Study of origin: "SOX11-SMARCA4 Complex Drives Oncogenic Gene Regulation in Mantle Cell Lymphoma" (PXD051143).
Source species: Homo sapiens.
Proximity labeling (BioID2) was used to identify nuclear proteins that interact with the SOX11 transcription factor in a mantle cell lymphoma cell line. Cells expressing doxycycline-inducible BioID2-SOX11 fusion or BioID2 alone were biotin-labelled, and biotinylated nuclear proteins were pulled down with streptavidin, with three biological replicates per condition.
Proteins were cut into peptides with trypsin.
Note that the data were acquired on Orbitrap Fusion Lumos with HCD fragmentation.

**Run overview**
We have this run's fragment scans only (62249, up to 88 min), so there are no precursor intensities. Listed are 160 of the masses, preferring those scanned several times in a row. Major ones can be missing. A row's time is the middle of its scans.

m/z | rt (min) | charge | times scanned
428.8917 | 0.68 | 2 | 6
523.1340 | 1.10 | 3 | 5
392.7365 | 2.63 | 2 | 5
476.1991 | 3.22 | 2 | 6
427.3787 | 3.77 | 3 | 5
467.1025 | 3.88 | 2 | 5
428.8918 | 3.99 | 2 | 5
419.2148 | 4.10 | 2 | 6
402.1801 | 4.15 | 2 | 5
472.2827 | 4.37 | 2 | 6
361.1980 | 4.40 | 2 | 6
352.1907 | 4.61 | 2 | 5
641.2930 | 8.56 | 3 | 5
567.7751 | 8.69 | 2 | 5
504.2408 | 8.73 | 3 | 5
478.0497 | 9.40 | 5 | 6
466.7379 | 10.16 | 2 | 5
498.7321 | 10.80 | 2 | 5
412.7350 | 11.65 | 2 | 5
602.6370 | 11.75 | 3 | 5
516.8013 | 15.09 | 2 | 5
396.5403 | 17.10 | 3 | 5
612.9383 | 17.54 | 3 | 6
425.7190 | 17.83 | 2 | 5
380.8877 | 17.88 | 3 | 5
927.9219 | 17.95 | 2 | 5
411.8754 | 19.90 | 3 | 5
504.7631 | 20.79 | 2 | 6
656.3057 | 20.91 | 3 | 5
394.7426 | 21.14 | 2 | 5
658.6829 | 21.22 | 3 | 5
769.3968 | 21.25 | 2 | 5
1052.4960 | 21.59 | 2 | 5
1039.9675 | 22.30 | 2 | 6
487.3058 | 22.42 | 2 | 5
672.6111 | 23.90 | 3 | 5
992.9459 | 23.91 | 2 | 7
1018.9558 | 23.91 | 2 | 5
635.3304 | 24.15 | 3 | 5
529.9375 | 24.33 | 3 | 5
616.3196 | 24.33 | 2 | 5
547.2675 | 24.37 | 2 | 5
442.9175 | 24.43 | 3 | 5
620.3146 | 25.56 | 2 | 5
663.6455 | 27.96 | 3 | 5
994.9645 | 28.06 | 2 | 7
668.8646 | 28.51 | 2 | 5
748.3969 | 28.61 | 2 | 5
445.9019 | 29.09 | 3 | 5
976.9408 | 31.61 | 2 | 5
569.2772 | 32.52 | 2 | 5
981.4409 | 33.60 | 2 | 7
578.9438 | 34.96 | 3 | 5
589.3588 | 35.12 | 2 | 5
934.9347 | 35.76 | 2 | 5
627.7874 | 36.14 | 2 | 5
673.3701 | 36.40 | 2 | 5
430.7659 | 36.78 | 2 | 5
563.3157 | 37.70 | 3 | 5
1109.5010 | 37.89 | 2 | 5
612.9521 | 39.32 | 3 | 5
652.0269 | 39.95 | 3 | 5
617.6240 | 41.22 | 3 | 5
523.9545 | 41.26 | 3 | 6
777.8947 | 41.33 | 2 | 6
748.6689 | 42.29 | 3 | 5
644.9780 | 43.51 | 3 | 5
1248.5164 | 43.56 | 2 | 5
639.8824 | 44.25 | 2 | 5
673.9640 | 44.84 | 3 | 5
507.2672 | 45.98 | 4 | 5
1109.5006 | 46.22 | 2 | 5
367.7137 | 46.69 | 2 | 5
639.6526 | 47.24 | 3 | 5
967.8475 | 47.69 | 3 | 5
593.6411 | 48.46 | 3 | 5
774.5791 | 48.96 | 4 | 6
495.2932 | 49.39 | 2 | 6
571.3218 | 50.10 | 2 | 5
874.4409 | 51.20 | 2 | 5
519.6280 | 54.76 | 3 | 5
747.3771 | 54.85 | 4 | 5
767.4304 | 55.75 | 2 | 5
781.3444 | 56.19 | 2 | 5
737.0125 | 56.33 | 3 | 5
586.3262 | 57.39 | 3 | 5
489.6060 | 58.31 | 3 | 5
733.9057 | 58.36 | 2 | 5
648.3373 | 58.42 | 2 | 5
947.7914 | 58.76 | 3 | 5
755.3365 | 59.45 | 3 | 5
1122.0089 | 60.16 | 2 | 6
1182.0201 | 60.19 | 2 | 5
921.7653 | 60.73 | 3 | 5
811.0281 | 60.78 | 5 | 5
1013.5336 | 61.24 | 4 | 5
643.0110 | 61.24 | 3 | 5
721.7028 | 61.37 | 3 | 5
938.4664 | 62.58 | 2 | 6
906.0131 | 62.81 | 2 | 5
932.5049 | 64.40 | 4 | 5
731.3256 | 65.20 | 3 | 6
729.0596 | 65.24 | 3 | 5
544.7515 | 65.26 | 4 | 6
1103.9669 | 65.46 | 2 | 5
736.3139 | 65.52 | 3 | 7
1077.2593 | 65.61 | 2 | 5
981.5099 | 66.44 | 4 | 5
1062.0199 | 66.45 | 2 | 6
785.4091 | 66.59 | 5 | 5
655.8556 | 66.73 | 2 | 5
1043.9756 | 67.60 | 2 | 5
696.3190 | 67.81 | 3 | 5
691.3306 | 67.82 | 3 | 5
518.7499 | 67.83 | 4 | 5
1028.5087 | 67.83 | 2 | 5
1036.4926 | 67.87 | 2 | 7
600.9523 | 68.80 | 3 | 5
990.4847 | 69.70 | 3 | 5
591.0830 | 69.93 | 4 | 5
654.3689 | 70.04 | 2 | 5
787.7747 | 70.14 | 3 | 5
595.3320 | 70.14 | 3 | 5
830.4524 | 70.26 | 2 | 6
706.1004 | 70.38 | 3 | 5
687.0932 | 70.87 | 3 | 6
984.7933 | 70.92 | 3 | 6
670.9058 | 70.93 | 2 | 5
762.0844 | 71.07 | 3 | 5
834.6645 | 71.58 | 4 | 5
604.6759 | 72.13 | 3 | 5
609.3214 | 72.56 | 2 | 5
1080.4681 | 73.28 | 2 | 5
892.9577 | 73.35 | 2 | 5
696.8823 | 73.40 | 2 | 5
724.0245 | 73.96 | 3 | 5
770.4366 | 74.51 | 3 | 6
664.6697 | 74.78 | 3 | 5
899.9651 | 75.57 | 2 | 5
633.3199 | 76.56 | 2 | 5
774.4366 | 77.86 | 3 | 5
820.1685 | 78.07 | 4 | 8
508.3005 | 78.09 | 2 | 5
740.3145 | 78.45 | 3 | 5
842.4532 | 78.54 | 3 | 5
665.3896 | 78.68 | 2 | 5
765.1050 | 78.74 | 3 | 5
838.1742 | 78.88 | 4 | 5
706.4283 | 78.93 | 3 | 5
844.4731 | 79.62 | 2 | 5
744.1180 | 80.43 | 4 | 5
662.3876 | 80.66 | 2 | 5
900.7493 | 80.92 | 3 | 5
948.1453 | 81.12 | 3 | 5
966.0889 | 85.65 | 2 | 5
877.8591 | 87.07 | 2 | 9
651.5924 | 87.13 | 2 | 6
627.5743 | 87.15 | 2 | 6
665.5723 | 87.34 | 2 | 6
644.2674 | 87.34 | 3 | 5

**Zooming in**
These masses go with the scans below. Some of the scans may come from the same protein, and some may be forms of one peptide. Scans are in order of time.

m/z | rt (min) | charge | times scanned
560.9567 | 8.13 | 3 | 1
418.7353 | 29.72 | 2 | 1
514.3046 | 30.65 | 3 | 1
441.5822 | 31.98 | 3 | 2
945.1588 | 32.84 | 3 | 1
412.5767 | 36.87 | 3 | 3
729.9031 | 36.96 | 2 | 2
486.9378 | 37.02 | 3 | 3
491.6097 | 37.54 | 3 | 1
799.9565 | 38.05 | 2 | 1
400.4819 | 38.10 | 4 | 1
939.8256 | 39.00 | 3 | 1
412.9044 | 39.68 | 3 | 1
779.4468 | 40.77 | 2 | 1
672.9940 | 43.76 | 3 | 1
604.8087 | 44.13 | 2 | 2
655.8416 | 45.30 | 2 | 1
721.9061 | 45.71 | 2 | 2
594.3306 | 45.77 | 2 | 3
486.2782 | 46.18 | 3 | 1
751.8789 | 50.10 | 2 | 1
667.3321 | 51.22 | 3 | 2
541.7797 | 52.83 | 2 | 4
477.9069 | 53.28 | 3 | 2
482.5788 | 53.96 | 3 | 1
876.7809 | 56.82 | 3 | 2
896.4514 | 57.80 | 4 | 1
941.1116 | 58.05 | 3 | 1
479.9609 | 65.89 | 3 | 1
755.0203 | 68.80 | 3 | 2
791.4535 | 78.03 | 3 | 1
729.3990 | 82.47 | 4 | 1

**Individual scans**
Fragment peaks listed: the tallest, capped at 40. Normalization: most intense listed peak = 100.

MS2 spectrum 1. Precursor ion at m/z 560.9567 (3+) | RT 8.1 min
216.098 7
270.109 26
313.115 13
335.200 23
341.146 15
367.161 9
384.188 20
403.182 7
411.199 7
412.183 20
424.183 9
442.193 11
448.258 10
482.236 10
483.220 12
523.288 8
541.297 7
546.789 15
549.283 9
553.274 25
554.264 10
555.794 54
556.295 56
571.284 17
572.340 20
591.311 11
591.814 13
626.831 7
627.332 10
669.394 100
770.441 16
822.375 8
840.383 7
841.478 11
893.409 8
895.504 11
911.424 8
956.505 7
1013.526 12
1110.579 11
Match: QSNVAAPGDATPPAEKK (confidence 99%)
From: Serine/threonine-protein phosphatase 1 regulatory subunit 10 (PPP1R10, Q96QC0)
Annotated peaks: b2 216.098, internal-PGD 270.109, b3-NH3 313.115, y6++ 335.200, internal-APGD 341.146, b4-H2O 411.199, b4-NH3 412.183, internal-PGDAT 442.193, b5-H2O 482.236, b5-NH3 483.220, internal-PPAEK 523.288, y11-H2O++ 546.789, b6-H2O 553.274, y11++ 555.794, y11++ M+1 556.295, b6 571.284, y5 572.340, y12++ 591.311, y12++ M+1 591.814, y13++ 626.831, y13++ M+1 627.332, y6 669.394, y7 770.441, b9-H2O 822.375, b9 840.383, y8 841.478, b10-H2O 893.409, b10 911.424, y9 956.505, y10 1013.526, y11 1110.579

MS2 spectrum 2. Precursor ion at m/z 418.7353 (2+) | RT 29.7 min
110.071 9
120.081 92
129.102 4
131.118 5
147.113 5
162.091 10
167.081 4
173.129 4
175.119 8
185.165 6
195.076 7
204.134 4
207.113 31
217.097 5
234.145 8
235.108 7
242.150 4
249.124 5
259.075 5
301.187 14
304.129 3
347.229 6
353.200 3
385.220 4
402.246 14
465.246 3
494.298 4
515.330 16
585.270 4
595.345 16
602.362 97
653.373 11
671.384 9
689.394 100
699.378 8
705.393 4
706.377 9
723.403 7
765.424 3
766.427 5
Match: FSELRGK (confidence 45%)
From: Fucose-1-phosphate guanylyltransferase (FPGT, O14772) (or a close relative), if the peptide is right
Annotated peaks: Imm-F 120.081, y1-H2O 129.102, y1 147.113, y2 204.134, a2 207.113, b2-H2O 217.097, b2 235.108, y5 602.362, y6-H2O 671.384, y6 689.394

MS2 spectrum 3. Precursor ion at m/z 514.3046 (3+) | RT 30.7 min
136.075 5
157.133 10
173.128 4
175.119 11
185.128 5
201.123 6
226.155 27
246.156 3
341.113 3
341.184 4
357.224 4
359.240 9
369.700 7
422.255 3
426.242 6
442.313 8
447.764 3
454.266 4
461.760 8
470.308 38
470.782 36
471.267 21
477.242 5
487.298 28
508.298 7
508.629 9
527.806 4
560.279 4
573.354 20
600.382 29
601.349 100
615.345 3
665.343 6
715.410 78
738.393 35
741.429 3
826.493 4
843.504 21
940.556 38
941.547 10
Match: RVTIMPKDIQLAR (confidence 99%)
From: Histone H3.1 (H3C1, P68431) (or a close relative)
Annotated peaks: internal-LA-CO 157.133, internal-VT-CO 173.128, y1 175.119, internal-LA 185.128, internal-VT 201.123, internal-PK 226.155, y2 246.156, internal-PKD 341.184, b3 357.224, y3 359.240, y7++ 422.255, a4 442.313, internal-PKDI 454.266, b4 470.308, y8++ 470.782, b8++ 471.267, y4 487.298, precursor-H2O+++ 508.298, precursor-NH3+++ 508.629, b9++ 527.806, a5 573.354, y5 600.382, b5 601.349, y6 715.410, b7 826.493, y7 843.504, y8 940.556

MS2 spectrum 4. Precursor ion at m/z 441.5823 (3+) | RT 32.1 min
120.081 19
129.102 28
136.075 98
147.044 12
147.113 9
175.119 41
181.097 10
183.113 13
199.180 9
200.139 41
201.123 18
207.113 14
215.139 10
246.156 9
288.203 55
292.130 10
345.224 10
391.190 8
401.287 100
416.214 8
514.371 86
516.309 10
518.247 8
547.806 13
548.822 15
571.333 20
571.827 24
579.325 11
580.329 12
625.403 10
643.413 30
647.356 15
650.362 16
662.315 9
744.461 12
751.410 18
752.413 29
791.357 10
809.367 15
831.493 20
Match: YQK[+72.0211]STELLIR (confidence 75%)
From: Histone H3.1 (H3C1, P68431) (or a close relative), if the peptide is right
Annotated peaks: Imm-Y 136.075, y1 175.119, y2 288.203, b2 292.130, y3 401.287, internal-QK[+72.0211]S 416.214, y4 514.371, y8++ 516.309, internal-K[+72.0211]STE 518.247, y9-H2O++ 571.333, y9-NH3++ 571.827, y5-H2O 625.403, y5 643.413, b5-H2O 662.315, y6 744.461, b6-H2O 791.357, b6 809.367, y7 831.493

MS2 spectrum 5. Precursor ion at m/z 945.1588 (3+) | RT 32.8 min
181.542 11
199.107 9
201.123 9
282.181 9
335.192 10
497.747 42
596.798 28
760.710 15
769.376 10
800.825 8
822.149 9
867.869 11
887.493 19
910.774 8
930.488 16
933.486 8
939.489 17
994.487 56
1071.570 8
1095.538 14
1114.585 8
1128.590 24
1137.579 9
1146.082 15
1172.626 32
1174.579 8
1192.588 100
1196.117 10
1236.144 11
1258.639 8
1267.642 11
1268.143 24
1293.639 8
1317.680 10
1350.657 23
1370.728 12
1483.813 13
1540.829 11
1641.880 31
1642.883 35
Match: LSVGSVTSRPSTPTLGTPTPQTM[+15.9949]SVSTK (confidence 99%)
From: Transcription initiation factor TFIID subunit 9 (TAF9, Q16594)
Annotated peaks: internal-TP 199.107, b2 201.123, b3-H2O 282.181, y3 335.192, y9++ 497.747, y11++ 596.798, y7 769.376, b9 887.493, y9-CH4SO 930.488, precursor-NH3+++ 939.489, y9 994.487, b11 1071.570, y10 1095.538, y11-CH4SO 1128.590, y22++ 1146.082, b12 1172.626, y11-H2O 1174.579, y11 1192.588, y25-H2O++ 1258.639, y25++ 1267.642, y25++ M+1 1268.143, y12 1293.639, y13 1350.657, b14 1370.728, b15 1483.813, b16 1540.829, b17 1641.880, b17 M+1 1642.883

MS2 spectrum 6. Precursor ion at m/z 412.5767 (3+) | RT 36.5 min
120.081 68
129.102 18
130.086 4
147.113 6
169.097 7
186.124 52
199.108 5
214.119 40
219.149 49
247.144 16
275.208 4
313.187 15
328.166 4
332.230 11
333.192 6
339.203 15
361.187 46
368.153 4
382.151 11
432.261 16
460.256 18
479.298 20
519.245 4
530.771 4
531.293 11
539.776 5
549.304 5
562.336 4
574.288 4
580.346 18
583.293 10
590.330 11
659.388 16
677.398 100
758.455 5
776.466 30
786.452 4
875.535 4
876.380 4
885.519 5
Match: FVNVVPTFGKK (confidence 99%)
From: Ubiquitin-like FUBI-ribosomal protein eS30 fusion protein (FAU, P62861)
Annotated peaks: Imm-F 120.081, y1-H2O 129.102, y1-NH3 130.086, y1 147.113, internal-GK 186.124, internal-PT 199.108, internal-VN 214.119, a2 219.149, b2 247.144, y2 275.208, internal-VNV 313.187, y3 332.230, a3 333.192, y6++ 339.203, b3 361.187, a4 432.261, b4 460.256, y4 479.298, internal-PTFGK 531.293, y5-H2O 562.336, y5 580.346, y6-H2O 659.388, y6 677.398, y7-H2O 758.455, y7 776.466, y8 875.535

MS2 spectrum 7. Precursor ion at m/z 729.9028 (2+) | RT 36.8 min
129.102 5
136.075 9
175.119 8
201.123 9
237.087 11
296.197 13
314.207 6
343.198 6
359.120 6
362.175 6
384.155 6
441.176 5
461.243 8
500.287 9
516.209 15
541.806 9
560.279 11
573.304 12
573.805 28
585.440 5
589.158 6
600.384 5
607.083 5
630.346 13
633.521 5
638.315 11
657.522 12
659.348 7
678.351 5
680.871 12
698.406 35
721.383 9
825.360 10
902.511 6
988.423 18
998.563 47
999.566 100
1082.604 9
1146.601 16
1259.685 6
Match: VTIM[+15.9949]PK[+58.0055]DIQLAR (confidence 40%)
From: Histone H3.1 (H3C1, P68431) (or a close relative), if the peptide is right
Annotated peaks: y1 175.119, b2 201.123, b3-H2O 296.197, b3 314.207, internal-TIM[+15.9949] 362.175, b4 461.243, y9++ 573.304, y5 600.384, precursor-NH3++ 721.383, y8 998.563

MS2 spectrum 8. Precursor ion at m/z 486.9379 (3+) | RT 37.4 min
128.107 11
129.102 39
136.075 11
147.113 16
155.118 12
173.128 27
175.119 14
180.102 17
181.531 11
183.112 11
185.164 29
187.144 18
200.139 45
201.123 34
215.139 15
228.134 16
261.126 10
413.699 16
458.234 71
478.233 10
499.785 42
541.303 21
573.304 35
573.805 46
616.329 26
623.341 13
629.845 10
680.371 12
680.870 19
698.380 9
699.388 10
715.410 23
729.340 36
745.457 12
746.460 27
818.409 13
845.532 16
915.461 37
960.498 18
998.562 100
Match: VTIM[+15.9949]PK[+58.0055]DIQLAR (confidence 75%)
From: Histone H3.1 (H3C1, P68431) (or a close relative), if the peptide is right
Annotated peaks: a2 173.128, y1 175.119, b2-H2O 183.112, b2 201.123, y8++ 499.785, y9-CH4SO++ 541.303, y9++ 573.304, y9++ M+1 573.805, y10++ 629.845, y11++ 680.371, y11++ M+1 680.870, y6-NH3 698.380, y6 715.410, y8 998.562

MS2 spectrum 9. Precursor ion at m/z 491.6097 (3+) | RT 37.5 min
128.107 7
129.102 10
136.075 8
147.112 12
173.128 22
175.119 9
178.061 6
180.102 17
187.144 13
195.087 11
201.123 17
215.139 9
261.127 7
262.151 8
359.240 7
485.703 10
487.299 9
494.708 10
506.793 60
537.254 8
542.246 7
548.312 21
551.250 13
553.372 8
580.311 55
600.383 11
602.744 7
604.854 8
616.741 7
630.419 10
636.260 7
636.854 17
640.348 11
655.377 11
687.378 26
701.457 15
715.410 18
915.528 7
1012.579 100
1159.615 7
Relative to scan 3, this peptide measures about 68.08 Da lighter. The peaks in common include scan 3's y1, y3, y4, y5 and y6.
Match: VTIM[+15.9949]PK[+72.0211]DIQLAR (confidence 65%)
From: Histone H3.1 (H3C1, P68431) (or a close relative), if the peptide is right
Annotated peaks: a2 173.128, y1 175.119, internal-TI-CO 187.144, b2 201.123, internal-TI 215.139, internal-IM[+15.9949] 261.127, y3 359.240, y4 487.299, y8++ 506.793, y9-CH4SO++ 548.312, y9++ 580.311, y5 600.383, y10-CH4SO++ 604.854, y10++ 636.854, y11-CH4SO++ 655.377, y11++ 687.378, y6 715.410, y7 915.528, y8 1012.579, y9 1159.615

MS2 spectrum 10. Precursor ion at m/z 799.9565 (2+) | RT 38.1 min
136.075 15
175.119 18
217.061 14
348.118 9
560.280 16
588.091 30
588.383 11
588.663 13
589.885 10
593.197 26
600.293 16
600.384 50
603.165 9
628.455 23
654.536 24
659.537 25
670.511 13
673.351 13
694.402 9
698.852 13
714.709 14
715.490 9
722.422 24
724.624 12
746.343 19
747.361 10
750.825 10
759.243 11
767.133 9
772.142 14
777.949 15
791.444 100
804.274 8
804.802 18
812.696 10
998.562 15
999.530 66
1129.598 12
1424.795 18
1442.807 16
Match: RVTIMPK[+58.0055]DIQLAR (confidence 40%)
From: Histone H3.1 (H3C1, P68431) (or a close relative), if the peptide is right
Annotated peaks: y1 175.119, y5 600.384, precursor-NH3++ 791.444, y8 998.562, b8 999.530, y9 1129.598, b12 1424.795, y12 1442.807

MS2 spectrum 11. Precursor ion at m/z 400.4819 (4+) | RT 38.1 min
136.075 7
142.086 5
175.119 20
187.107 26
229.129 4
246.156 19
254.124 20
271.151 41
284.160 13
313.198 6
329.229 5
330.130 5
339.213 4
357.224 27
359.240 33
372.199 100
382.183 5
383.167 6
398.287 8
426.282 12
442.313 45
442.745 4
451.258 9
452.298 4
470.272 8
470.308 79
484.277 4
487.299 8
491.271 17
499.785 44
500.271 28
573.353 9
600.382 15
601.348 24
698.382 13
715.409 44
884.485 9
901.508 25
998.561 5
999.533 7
Against scan 3, the neutral mass is about 58.01 Da heavier. The peaks in common include that scan's b4, b5, y1, y2, y3, y4, y5 and y6. Shifted by that mass, divided by the ion's charge: scan 3's b8++ to 500.271, y7 to 901.508, y7++ to 451.258, y8 to 998.561, y8++ to 499.785.
Match: RVTIMPK[+58.0055]DIQLAR (confidence 75%)
From: Histone H3.1 (H3C1, P68431) (or a close relative), if the peptide is right
Annotated peaks: y1 175.119, y2-NH3 229.129, y2 246.156, internal-PK[+58.0055] 284.160, a3 329.229, b3-H2O 339.213, b3 357.224, y3 359.240, a4 442.313, y7-NH3++ 442.745, y7++ 451.258, b4-H2O 452.298, y4-NH3 470.272, b4 470.308, y4 487.299, y8++ 499.785, b8++ 500.271, a5 573.353, y5 600.382, b5 601.348, y6-NH3 698.382, y6 715.409, y7 901.508, y8 998.561, b8 999.533

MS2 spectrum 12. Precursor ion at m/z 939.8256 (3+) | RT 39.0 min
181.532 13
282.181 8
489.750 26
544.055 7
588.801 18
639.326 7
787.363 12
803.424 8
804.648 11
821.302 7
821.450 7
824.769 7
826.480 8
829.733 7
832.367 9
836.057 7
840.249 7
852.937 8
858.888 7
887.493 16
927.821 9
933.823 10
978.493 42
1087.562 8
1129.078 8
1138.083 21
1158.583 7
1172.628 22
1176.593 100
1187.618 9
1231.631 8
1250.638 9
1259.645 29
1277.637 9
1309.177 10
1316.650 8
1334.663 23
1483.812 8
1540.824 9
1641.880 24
Relative to scan 5, the neutral mass is about 16.00 Da lighter. Shared peaks include scan 5's b9, b12, b15, b16 and b17. Shifted by that mass, divided by the ion's charge: that scan's y9 to 978.493, y9++ to 489.750, y11 to 1176.593, y11++ to 588.801, y12 to 1277.637.
Match: LSVGSVTSRPSTPTLGTPTPQTMSVSTK (confidence 90%)
From: Transcription initiation factor TFIID subunit 9 (TAF9, Q16594)
Annotated peaks: b3-H2O 282.181, y9++ 489.750, y11++ 588.801, y12++ 639.326, b17++ 821.450, b9 887.493, precursor-H2O+++ 933.823, y9 978.493, y21++ 1087.562, y22-H2O++ 1129.078, y22++ 1138.083, y11-H2O 1158.583, b12 1172.628, y11 1176.593, y23++ 1187.618, y25-H2O++ 1250.638, y25++ 1259.645, y12 1277.637, y26++ 1309.177, y13-H2O 1316.650, y13 1334.663, b15 1483.812, b16 1540.824, b17 1641.880

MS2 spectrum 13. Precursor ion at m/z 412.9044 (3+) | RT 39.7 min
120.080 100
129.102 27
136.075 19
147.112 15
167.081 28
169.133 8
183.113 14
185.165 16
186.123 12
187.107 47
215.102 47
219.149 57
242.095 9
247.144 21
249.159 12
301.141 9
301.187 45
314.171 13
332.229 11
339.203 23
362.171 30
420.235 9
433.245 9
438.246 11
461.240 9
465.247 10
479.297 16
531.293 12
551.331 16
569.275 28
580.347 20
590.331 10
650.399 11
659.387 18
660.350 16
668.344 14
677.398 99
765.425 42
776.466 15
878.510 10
Against scan 6, this peptide measures about 0.98 Da heavier. Shared peaks include scan 6's b2, y1, y3, y4, y5, y6, y6++ and y7. Moved by the same mass: that scan's b3 to 362.171, b4 to 461.240.
Match: FVN[+0.9840]VVPTFGKK (confidence 98%)
From: Ubiquitin-like FUBI-ribosomal protein eS30 fusion protein (FAU, P62861)
Annotated peaks: Imm-F 120.080, y1-H2O 129.102, y1 147.112, internal-GK 186.123, internal-VN[+0.9840]-CO 187.107, internal-VN[+0.9840] 215.102, a2 219.149, b2 247.144, internal-VN[+0.9840]V 314.171, y3 332.229, y6++ 339.203, b3 362.171, a4 433.245, b4 461.240, y4 479.297, internal-PTFGK 531.293, y5 580.347, y6-H2O 659.387, y6 677.398, y7 776.466

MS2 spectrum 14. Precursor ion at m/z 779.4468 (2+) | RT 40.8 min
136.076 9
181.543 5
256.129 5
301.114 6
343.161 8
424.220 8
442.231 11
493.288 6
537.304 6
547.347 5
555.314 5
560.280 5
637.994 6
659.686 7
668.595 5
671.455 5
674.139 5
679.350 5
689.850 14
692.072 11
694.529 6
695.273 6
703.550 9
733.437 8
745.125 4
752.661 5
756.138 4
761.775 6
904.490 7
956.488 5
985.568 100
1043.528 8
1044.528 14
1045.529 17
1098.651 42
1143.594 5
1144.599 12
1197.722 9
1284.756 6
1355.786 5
Match: TTASVLPNQVSVITK (confidence 90%)
From: Little elongation complex subunit 1 (ICE1, Q9Y2F5)
Annotated peaks: b3-H2O 256.129, b4-H2O 343.161, b5-H2O 442.231, y9++ 493.288, y5 547.347, b6-H2O 555.314, y9 985.568, y10 1098.651, y11 1197.722, y12 1284.756, y13 1355.786

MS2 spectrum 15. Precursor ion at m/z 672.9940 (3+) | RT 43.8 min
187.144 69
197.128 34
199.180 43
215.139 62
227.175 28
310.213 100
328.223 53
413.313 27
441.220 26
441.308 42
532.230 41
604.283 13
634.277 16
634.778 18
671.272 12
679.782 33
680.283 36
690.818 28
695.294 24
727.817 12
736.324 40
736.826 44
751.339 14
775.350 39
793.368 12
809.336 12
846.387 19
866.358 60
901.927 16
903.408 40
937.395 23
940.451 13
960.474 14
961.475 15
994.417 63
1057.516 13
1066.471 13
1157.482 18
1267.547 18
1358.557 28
Match: unknown

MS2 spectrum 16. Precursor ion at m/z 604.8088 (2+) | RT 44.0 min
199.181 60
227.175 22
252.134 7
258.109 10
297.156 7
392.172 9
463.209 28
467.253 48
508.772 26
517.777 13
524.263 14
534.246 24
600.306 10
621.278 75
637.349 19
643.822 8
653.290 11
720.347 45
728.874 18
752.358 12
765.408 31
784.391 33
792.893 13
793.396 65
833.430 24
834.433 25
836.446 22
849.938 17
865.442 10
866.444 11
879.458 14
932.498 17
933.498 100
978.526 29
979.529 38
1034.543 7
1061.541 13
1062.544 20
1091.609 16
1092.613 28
Match: SSTPAQLAFMR (confidence 99%)
From: Host cell factor 1 (HCFC1, P51610)
Annotated peaks: b3-H2O 258.109, internal-PAQ 297.156, y8++ 467.253, y9-H2O++ 508.772, y9++ 517.777, y4 524.263, y5 637.349, y6 765.408, y7 836.446, y8 933.498, y9 1034.543
Apparently also in the isolation window: LIEGLSHEVIVSAAC[+57.0215]GR (3+), giving b2 227.175, y3 392.172, y4 463.209, y5 534.246, y6 621.278, y7 720.347, y8 833.430, b8 879.458, y9 932.498, b9 978.526, y10 1061.541, b10 1091.609

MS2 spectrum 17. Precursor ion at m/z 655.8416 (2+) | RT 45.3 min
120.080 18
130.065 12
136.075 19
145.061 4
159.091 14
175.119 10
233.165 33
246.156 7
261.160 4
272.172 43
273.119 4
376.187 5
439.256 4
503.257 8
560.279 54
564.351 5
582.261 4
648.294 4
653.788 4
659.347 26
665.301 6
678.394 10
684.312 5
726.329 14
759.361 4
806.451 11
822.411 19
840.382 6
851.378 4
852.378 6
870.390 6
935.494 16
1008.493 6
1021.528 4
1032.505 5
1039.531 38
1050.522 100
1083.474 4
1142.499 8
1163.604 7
Match: FIDEQNYILR (confidence 99%)
From: PAX-interacting protein 1 (PAXIP1, Q6ZW49)
Annotated peaks: Imm-F 120.080, Imm-Y 136.075, y1 175.119, a2 233.165, b2 261.160, b3 376.187, y4 564.351, y5 678.394, y6 806.451, y7 935.494, y8-H2O 1032.505, y8 1050.522, y9 1163.604
Apparently also in the isolation window: NAHSATTWSGQYVGGAEAR (3+), giving y2 246.156, y5 503.257, y6 560.279, b6 582.261, y7 659.347, y8 822.411

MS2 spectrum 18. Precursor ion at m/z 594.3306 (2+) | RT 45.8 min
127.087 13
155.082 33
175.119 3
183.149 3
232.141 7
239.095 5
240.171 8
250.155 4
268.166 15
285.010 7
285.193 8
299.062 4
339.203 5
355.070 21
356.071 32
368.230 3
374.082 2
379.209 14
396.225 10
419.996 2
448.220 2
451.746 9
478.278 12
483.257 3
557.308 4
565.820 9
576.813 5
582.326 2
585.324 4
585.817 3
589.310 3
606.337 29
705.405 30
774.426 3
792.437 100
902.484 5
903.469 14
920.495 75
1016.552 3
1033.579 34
Match: GPLQSVQVFGR (confidence 99%)
From: Small ribosomal subunit protein uS9 (RPS16, P62249)
Annotated peaks: a2 127.087, b2 155.082, y1 175.119, y2 232.141, a3 240.171, b3-H2O 250.155, b3 268.166, internal-PLQ 339.203, a4 368.230, y3 379.209, b4 396.225, y8-H2O++ 451.746, y4 478.278, b5 483.257, y10-NH3++ 557.308, y10++ 565.820, b6 582.326, precursor-H2O++ 585.324, precursor-NH3++ 585.817, y5-NH3 589.310, y5 606.337, y6 705.405, y7-H2O 774.426, y7 792.437, y8-H2O 902.484, y8-NH3 903.469, y8 920.495, y9-NH3 1016.552, y9 1033.579

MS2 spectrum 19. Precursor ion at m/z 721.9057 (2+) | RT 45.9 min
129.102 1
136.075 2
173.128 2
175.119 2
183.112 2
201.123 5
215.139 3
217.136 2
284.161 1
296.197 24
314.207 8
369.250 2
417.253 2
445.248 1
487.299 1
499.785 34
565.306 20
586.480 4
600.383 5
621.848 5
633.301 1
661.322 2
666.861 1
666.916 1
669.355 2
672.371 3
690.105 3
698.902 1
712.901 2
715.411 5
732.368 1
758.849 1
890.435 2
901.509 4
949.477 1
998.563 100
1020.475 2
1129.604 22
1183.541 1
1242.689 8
Against scan 3, the neutral mass is about 98.10 Da lighter. The peaks in common include that scan's y1, y4, y5 and y6.
Match: VTIMPK[+58.0055]DIQLAR (confidence 75%)
From: Histone H3.1 (H3C1, P68431) (or a close relative), if the peptide is right
Annotated peaks: a2 173.128, y1 175.119, b2-H2O 183.112, b2 201.123, internal-TI 215.139, internal-PK[+58.0055] 284.161, b3-H2O 296.197, b3 314.207, a4 417.253, b4 445.248, y4 487.299, y8++ 499.785, y9++ 565.306, y5 600.383, y10++ 621.848, y11++ 672.371, precursor-H2O++ 712.901, y6 715.411, y7 901.509, y8 998.563, y9 1129.604, y10 1242.689

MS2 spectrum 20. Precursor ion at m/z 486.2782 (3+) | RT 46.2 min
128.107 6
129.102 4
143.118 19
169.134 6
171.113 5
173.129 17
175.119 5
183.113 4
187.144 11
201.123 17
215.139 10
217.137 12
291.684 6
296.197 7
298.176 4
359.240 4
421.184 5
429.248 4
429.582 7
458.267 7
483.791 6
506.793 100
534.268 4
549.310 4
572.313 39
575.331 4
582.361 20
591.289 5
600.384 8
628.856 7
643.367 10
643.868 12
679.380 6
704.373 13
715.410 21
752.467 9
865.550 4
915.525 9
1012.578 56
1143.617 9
Compared with scan 3, the neutral mass is about 84.08 Da lighter. Recurring here: scan 3's y1, y3, y5 and y6.
Match: VTIMPK[+72.0211]DIQLAR (confidence 70%)
From: Histone H3.1 (H3C1, P68431) (or a close relative), if the peptide is right
Annotated peaks: a2 173.129, y1 175.119, b2-H2O 183.113, internal-TI-CO 187.144, b2 201.123, internal-TI 215.139, b3-H2O 296.197, internal-PK[+72.0211] 298.176, y3 359.240, y7++ 458.267, y8++ 506.793, y9++ 572.313, y5 600.384, y10++ 628.856, y11++ 679.380, y6 715.410, y7 915.525, y8 1012.578, y9 1143.617

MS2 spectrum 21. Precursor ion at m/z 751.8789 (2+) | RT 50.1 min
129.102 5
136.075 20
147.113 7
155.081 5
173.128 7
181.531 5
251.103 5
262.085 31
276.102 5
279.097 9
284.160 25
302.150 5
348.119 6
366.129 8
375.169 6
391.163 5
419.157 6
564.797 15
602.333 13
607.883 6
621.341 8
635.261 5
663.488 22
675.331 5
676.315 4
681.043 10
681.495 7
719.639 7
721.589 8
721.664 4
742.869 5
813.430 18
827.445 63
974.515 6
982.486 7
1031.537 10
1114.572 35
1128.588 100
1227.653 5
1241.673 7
Match: TC[+57.0215]LPGFPGAPC[+71.0371]AIK (confidence 70%)
From: Host cell factor 1 (HCFC1, P51610), if the peptide is right
Annotated peaks: y1-H2O 129.102, y1 147.113, internal-PG 155.081, b2 262.085, internal-PGF 302.150, b3 375.169, y11++ 564.797, y5 602.333, y12++ 621.341, b6 676.315, precursor-H2O++ 742.869, y8 827.445, y9 974.515, y10 1031.537, y11 1128.588, y12 1241.673

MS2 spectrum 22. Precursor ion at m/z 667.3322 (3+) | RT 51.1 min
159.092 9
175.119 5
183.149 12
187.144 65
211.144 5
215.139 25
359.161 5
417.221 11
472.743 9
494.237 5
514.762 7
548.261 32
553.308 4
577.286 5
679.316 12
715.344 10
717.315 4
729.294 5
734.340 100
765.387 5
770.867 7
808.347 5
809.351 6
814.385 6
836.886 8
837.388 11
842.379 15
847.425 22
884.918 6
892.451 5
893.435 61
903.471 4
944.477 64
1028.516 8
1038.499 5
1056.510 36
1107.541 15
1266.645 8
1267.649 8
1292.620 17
Match: TLLDQHGQYPIWMNQR (confidence 99%)
From: Protein LLP homolog (LLPH, Q9BRT6)
Annotated peaks: Imm-W 159.092, y1 175.119, internal-PI-CO 183.149, a2 187.144, internal-PI 211.144, b2 215.139, y5-NH3++ 359.161, y3 417.221, y7++ 472.743, internal-LDQH 494.237, y4 548.261, b10++ 577.286, y11++ 715.344, y5-NH3 717.315, y5 734.340, b7 765.387, y12-NH3++ 770.867, y13++ 836.886, y13++ M+1 837.388, y6 847.425, y14-NH3++ 884.918, y7 944.477, a9 1028.516, b9-H2O 1038.499, b9 1056.510, y8 1107.541, b11 1266.645, b11 M+1 1267.649, y10 1292.620

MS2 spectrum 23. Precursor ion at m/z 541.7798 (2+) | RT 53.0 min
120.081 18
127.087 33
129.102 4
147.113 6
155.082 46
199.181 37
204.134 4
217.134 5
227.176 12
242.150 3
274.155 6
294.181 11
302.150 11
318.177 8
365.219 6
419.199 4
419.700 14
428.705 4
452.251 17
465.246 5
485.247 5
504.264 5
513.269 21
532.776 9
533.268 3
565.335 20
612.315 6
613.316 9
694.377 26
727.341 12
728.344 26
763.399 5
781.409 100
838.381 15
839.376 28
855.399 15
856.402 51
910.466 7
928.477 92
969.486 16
Match: GPFSEISAFK (confidence 99%)
From: Host cell factor 1 (HCFC1, P51610)
Annotated peaks: Imm-F 120.081, a2 127.087, y1-H2O 129.102, y1 147.113, b2 155.082, a3 274.155, y2 294.181, b3 302.150, y3 365.219, y4 452.251, y9-H2O++ 504.264, y9++ 513.269, precursor-H2O++ 532.776, precursor-NH3++ 533.268, y5 565.335, y6 694.377, y7-H2O 763.399, y7 781.409, y8-H2O 910.466, y8 928.477
Apparently also in the isolation window: LLQDFFNGK (2+), giving y2 204.134, b2 227.176, y3 318.177, y4 465.246, y5 612.315, y6 727.341, y7 855.399

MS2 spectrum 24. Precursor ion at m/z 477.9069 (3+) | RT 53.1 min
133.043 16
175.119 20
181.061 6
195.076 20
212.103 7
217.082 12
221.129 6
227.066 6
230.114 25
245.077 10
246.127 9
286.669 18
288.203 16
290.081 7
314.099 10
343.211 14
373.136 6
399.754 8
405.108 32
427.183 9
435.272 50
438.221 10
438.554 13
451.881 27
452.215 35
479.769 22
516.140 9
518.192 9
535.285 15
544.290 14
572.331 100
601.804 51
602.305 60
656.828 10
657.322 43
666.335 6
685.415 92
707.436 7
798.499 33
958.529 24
Match: TQDEC[+57.0215]ILHFLR (confidence 99%)
From: SWI/SNF complex subunit SMARCC2 (SMARCC2, Q8TAQ2) (or a close relative)
Annotated peaks: Imm-C(cam) 133.043, y1 175.119, b2-H2O 212.103, internal-DE-CO 217.082, internal-DE-H2O 227.066, b2 230.114, internal-DE 245.077, y4++ 286.669, y2 288.203, internal-EC[+57.0215] 290.081, y5++ 343.211, internal-QDE 373.136, y6++ 399.754, internal-DEC[+57.0215] 405.108, y3 435.272, y7++ 479.769, internal-DEC[+57.0215]I 518.192, y8-H2O++ 535.285, y8++ 544.290, y4 572.331, y9++ 601.804, y9++ M+1 602.305, y10-H2O++ 656.828, y10-NH3++ 657.322, y5 685.415, y6 798.499, y7 958.529

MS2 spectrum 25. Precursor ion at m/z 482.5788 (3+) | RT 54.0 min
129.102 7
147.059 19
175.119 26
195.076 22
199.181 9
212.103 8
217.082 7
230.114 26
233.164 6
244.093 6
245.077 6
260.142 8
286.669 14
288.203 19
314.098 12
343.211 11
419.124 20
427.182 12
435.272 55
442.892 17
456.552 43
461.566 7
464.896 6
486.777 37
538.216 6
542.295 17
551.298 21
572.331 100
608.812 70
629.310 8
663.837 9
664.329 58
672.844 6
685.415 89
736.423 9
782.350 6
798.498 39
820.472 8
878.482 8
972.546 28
Compared with scan 24, the neutral mass is about 14.02 Da heavier. Recurring here: that scan's y1, y2, y3, y4, y4++, y5, y5++ and y6. Shifted by that mass, divided by the ion's charge: that scan's y7 to 972.546, y7++ to 486.777, y8++ to 551.298, y9++ to 608.812.
Match: TQDEC[+71.0371]ILHFLR (confidence 90%)
From: SWI/SNF complex subunit SMARCC2 (SMARCC2, Q8TAQ2) (or a close relative)
Annotated peaks: y1 175.119, b2-H2O 212.103, internal-DE-CO 217.082, b2 230.114, internal-QD 244.093, internal-DE 245.077, y4++ 286.669, y2 288.203, y5++ 343.211, internal-DEC[+71.0371] 419.124, y3 435.272, y7++ 486.777, y8-H2O++ 542.295, y8++ 551.298, y4 572.331, y9++ 608.812, y10-H2O++ 663.837, y10-NH3++ 664.329, y10++ 672.844, y5 685.415, y6 798.498, y7 972.546

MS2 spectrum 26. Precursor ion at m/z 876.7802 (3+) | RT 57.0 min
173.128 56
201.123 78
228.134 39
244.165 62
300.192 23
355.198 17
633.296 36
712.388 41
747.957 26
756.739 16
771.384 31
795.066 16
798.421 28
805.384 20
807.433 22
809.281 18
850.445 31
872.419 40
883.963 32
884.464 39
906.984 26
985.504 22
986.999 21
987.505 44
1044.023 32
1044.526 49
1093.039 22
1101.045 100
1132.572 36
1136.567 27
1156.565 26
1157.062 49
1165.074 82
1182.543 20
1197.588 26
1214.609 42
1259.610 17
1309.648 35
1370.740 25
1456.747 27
Match: SLVQNNC[+57.0215]LSRPNIFLC[+57.0215]PEIEPK (confidence 99%)
From: SWI/SNF complex subunit SMARCC2 (SMARCC2, Q8TAQ2)
Annotated peaks: a2 173.128, b2 201.123, internal-VQ 228.134, y2 244.165, b3 300.192, y3-H2O 355.198, y6 712.388, y13-NH3++ 798.421, y14++ 850.445, y7 872.419, y15++ 906.984, y8 985.504, y16++ 986.999, y16++ M+1 987.505, y17++ 1044.023, y17++ M+1 1044.526, y18++ 1101.045, y9 1132.572, y19-NH3++ 1156.565, y19-NH3++ M+1 1157.062, y19++ 1165.074, y20++ 1214.609, y12 1456.747

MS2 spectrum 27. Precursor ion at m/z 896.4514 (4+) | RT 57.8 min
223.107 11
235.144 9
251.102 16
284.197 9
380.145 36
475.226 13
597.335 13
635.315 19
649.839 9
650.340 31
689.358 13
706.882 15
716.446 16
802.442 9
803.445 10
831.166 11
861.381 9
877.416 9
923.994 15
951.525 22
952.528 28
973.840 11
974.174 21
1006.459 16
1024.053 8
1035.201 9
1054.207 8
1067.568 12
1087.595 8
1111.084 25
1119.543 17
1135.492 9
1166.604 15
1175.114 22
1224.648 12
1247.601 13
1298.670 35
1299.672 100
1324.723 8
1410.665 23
Match: VYC[+57.0215]GPSPSC[+71.0371]LVQSSSLSNAHIDYTTKPAIIFR (confidence 35%)
From: Host cell factor 1 (HCFC1, P51610), if the peptide is right
Annotated peaks: a2 235.144, internal-DYT 380.145, y6 716.446, y16++ 923.994, y26+++ 973.840, y26+++ M+1 974.174, y18++ 1024.053, y28+++ 1035.201, y29+++ 1054.207, y19++ 1067.568, y20++ 1111.084, b10 1135.492, y21-NH3++ 1166.604, y21++ 1175.114, y22++ 1224.648, y11 1324.723

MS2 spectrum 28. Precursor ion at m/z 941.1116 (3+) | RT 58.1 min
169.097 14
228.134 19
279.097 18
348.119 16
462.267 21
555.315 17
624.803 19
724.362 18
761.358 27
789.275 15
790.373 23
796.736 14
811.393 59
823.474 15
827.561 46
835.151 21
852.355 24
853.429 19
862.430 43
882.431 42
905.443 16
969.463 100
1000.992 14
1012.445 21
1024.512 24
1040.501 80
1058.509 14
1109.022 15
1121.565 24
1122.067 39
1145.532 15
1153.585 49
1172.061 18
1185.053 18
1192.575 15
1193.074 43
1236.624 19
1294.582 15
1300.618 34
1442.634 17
Match: WSPTGPGTNNPNANLM[+15.9949]LASASFDSTVR (confidence 90%)
From: F-box-like/WD repeat-containing protein TBL1XR1 (TBL1XR1, Q9BZK7)
Annotated peaks: internal-NL 228.134, y4 462.267, y6 724.362, y7 811.393, y8 882.431, y17++ 905.443, y9 969.463, b10 1012.445, y10 1040.501, y11 1153.585, y12-CH4SO 1236.624, b13 1294.582, y12 1300.618

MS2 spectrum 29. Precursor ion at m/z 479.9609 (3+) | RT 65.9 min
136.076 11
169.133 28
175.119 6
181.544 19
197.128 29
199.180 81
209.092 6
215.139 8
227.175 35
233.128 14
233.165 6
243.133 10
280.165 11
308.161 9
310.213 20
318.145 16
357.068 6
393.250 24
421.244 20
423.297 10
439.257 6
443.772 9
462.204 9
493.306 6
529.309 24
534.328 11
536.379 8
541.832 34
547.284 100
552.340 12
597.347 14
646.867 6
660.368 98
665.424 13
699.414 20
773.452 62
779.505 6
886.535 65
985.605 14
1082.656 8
Match: LLEPVLLLGK[+58.0055]ER (confidence 70%)
From: Small ribosomal subunit protein uS9 (RPS16, P62249), if the peptide is right
Annotated peaks: internal-PV-CO 169.133, y1 175.119, internal-PV 197.128, a2 199.180, internal-LE-CO 215.139, b2 227.175, internal-LE 243.133, internal-PVL 310.213, internal-PVLL 423.297, internal-LEPV 439.257, y7++ 443.772, y8++ 493.306, b5-H2O 534.328, internal-PVLLL 536.379, y9++ 541.832, y4 547.284, b5 552.340, y10-H2O++ 597.347, y5 660.368, b6 665.424, y6 773.452, y7 886.535, y8 985.605, y9 1082.656

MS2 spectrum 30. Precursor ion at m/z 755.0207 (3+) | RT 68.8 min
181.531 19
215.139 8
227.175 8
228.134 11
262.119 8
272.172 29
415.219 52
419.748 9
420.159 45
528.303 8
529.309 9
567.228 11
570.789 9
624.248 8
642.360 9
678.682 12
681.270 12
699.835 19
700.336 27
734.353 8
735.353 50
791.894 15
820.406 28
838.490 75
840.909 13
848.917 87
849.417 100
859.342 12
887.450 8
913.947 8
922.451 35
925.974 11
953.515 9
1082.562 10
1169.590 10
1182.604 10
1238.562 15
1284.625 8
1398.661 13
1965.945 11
Match: C[+39.9949]YLFGGLANDSEDPKNNIPR (confidence 70%)
From: Host cell factor 1 (HCFC1, P51610), if the peptide is right
Annotated peaks: internal-NI 228.134, internal-FGG 262.119, y2 272.172, y7++ 419.748, b3 420.159, b4 567.228, b5 624.248, b6 681.270, y12++ 699.835, y12++ M+1 700.336, y13++ 735.353, y14++ 791.894, y15++ 820.406, y7 838.490, y16++ 848.917, y16++ M+1 849.417, y17++ 922.451, y8 953.515, y9 1082.562, y10 1169.590, y11 1284.625, y12 1398.661

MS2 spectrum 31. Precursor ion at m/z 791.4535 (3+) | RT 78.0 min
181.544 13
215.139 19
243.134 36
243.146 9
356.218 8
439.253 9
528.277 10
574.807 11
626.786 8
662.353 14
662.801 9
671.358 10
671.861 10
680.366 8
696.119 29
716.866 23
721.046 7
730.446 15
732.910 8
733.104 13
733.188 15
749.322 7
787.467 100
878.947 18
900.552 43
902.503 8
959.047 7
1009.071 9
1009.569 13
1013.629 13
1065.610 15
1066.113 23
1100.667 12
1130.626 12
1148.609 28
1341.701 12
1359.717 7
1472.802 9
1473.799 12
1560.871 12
Match: IELTLNKPDFTSLIGSQAALIK (confidence 90%)
From: Little elongation complex subunit 1 (ICE1, Q9Y2F5)
Annotated peaks: a2 215.139, b2 243.134, internal-NK 243.146, b3 356.218, b4-H2O 439.253, b12-H2O++ 671.358, b12-H2O++ M+1 671.861, b12++ 680.366, y7 730.446, y8 787.467, y9 900.552, y19++ 1009.071, y19++ M+1 1009.569, y10 1013.629, y20++ 1065.610, y20++ M+1 1066.113, y11 1100.667, b12-H2O 1341.701, b12 1359.717, b13 1472.802, b13 M+1 1473.799, y15 1560.871

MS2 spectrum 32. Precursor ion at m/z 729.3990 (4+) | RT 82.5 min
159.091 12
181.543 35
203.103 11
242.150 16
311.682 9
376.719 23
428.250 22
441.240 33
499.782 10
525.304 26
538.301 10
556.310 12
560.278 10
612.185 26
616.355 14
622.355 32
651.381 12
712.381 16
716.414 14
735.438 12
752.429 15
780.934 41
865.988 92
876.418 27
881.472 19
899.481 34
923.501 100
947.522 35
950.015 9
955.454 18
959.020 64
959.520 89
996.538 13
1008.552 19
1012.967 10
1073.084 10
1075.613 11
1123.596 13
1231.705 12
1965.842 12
Match: LQAAATLTEVAN[+0.9840]GIESLGVKPDLPPPPSK (confidence 99%)
From: Host cell factor 1 (HCFC1, P51610)
Annotated peaks: b2 242.150, y6++ 311.682, y4 428.250, y5 525.304, b6 556.310, y12++ 616.355, y6 622.355, b7-H2O 651.381, y14++ 716.414, y7 735.438, b8-H2O 752.429, y15++ 780.934, y17++ 865.988, b9-H2O 881.472, b9 899.481, y18++ 923.501, y9 947.522, y19-H2O++ 950.015, y19++ 959.020, y19++ M+1 959.520, y20++ 1008.552, y21++ 1073.084, y10 1075.613, y22++ 1123.596, y12 1231.705

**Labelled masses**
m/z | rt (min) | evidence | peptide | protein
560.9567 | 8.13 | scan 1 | QSNVAAPGDATPPAEKK | PPP1R10
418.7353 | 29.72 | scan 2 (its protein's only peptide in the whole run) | FSELRGK (only a guess) | FPGT (or a close relative), if the peptide is right (rests on one peptide)
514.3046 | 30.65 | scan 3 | RVTIMPKDIQLAR | H3C1 (or a close relative)
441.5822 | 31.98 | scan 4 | YQK[+72.0211]STELLIR (uncertain) | H3C1 (or a close relative), if the peptide is right
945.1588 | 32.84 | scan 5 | LSVGSVTSRPSTPTLGTPTPQTM[+15.9949]SVSTK | TAF9
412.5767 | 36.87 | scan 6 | FVNVVPTFGKK | FAU
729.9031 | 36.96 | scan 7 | VTIM[+15.9949]PK[+58.0055]DIQLAR (only a guess) | H3C1 (or a close relative), if the peptide is right
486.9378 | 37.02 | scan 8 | VTIM[+15.9949]PK[+58.0055]DIQLAR (uncertain) | H3C1 (or a close relative), if the peptide is right
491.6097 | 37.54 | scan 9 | VTIM[+15.9949]PK[+72.0211]DIQLAR (uncertain) | H3C1 (or a close relative), if the peptide is right
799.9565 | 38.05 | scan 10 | RVTIMPK[+58.0055]DIQLAR (only a guess) | H3C1 (or a close relative), if the peptide is right
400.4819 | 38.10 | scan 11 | RVTIMPK[+58.0055]DIQLAR (uncertain) | H3C1 (or a close relative), if the peptide is right
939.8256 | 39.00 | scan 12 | LSVGSVTSRPSTPTLGTPTPQTMSVSTK | TAF9
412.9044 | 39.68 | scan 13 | FVN[+0.9840]VVPTFGKK | FAU
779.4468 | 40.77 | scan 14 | TTASVLPNQVSVITK | ICE1
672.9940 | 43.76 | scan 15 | unknown | -
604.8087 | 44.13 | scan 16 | SSTPAQLAFMR | HCFC1
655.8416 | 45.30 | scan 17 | FIDEQNYILR | PAXIP1
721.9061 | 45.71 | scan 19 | VTIMPK[+58.0055]DIQLAR (uncertain) | H3C1 (or a close relative), if the peptide is right
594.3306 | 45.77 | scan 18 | GPLQSVQVFGR | RPS16
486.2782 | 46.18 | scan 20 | VTIMPK[+72.0211]DIQLAR (uncertain) | H3C1 (or a close relative), if the peptide is right
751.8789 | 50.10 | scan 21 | TC[+57.0215]LPGFPGAPC[+71.0371]AIK (uncertain) | HCFC1, if the peptide is right
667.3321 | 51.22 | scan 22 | TLLDQHGQYPIWMNQR | LLPH
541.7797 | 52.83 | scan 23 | GPFSEISAFK | HCFC1
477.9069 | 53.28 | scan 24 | TQDEC[+57.0215]ILHFLR | SMARCC2 (or a close relative)
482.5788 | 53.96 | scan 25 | TQDEC[+71.0371]ILHFLR | SMARCC2 (or a close relative)
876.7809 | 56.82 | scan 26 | SLVQNNC[+57.0215]LSRPNIFLC[+57.0215]PEIEPK | SMARCC2
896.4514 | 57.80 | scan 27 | VYC[+57.0215]GPSPSC[+71.0371]LVQSSSLSNAHIDYTTKPAIIFR (only a guess) | HCFC1, if the peptide is right
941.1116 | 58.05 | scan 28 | WSPTGPGTNNPNANLM[+15.9949]LASASFDSTVR | TBL1XR1
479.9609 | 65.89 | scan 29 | LLEPVLLLGK[+58.0055]ER (uncertain) | RPS16, if the peptide is right
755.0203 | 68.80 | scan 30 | C[+39.9949]YLFGGLANDSEDPKNNIPR (uncertain) | HCFC1, if the peptide is right
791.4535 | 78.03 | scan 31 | IELTLNKPDFTSLIGSQAALIK | ICE1
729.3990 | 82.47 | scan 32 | LQAAATLTEVAN[+0.9840]GIESLGVKPDLPPPPSK | HCFC1

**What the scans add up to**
- Scans 14 and 31: 2 peptides of Little elongation complex subunit 1 (ICE1, Q9Y2F5). These scans cover residues 759-780 and 849-863 of its 2266 residues.
- Scans 16, 23 and 32: 3 peptides of Host cell factor 1 (HCFC1, P51610). These scans cover residues 1775-1803, 1875-1884 and 1940-1950 of its 2035 residues. Scans 21, 27 and 30 may belong here too.
- Scans 24, 25 and 26: 2 peptides of SWI/SNF complex subunit SMARCC2 (SMARCC2, Q8TAQ2). These scans cover residues 130-151 and 631-641 of its 1214 residues. 1 of the peptides could also come from a close relative.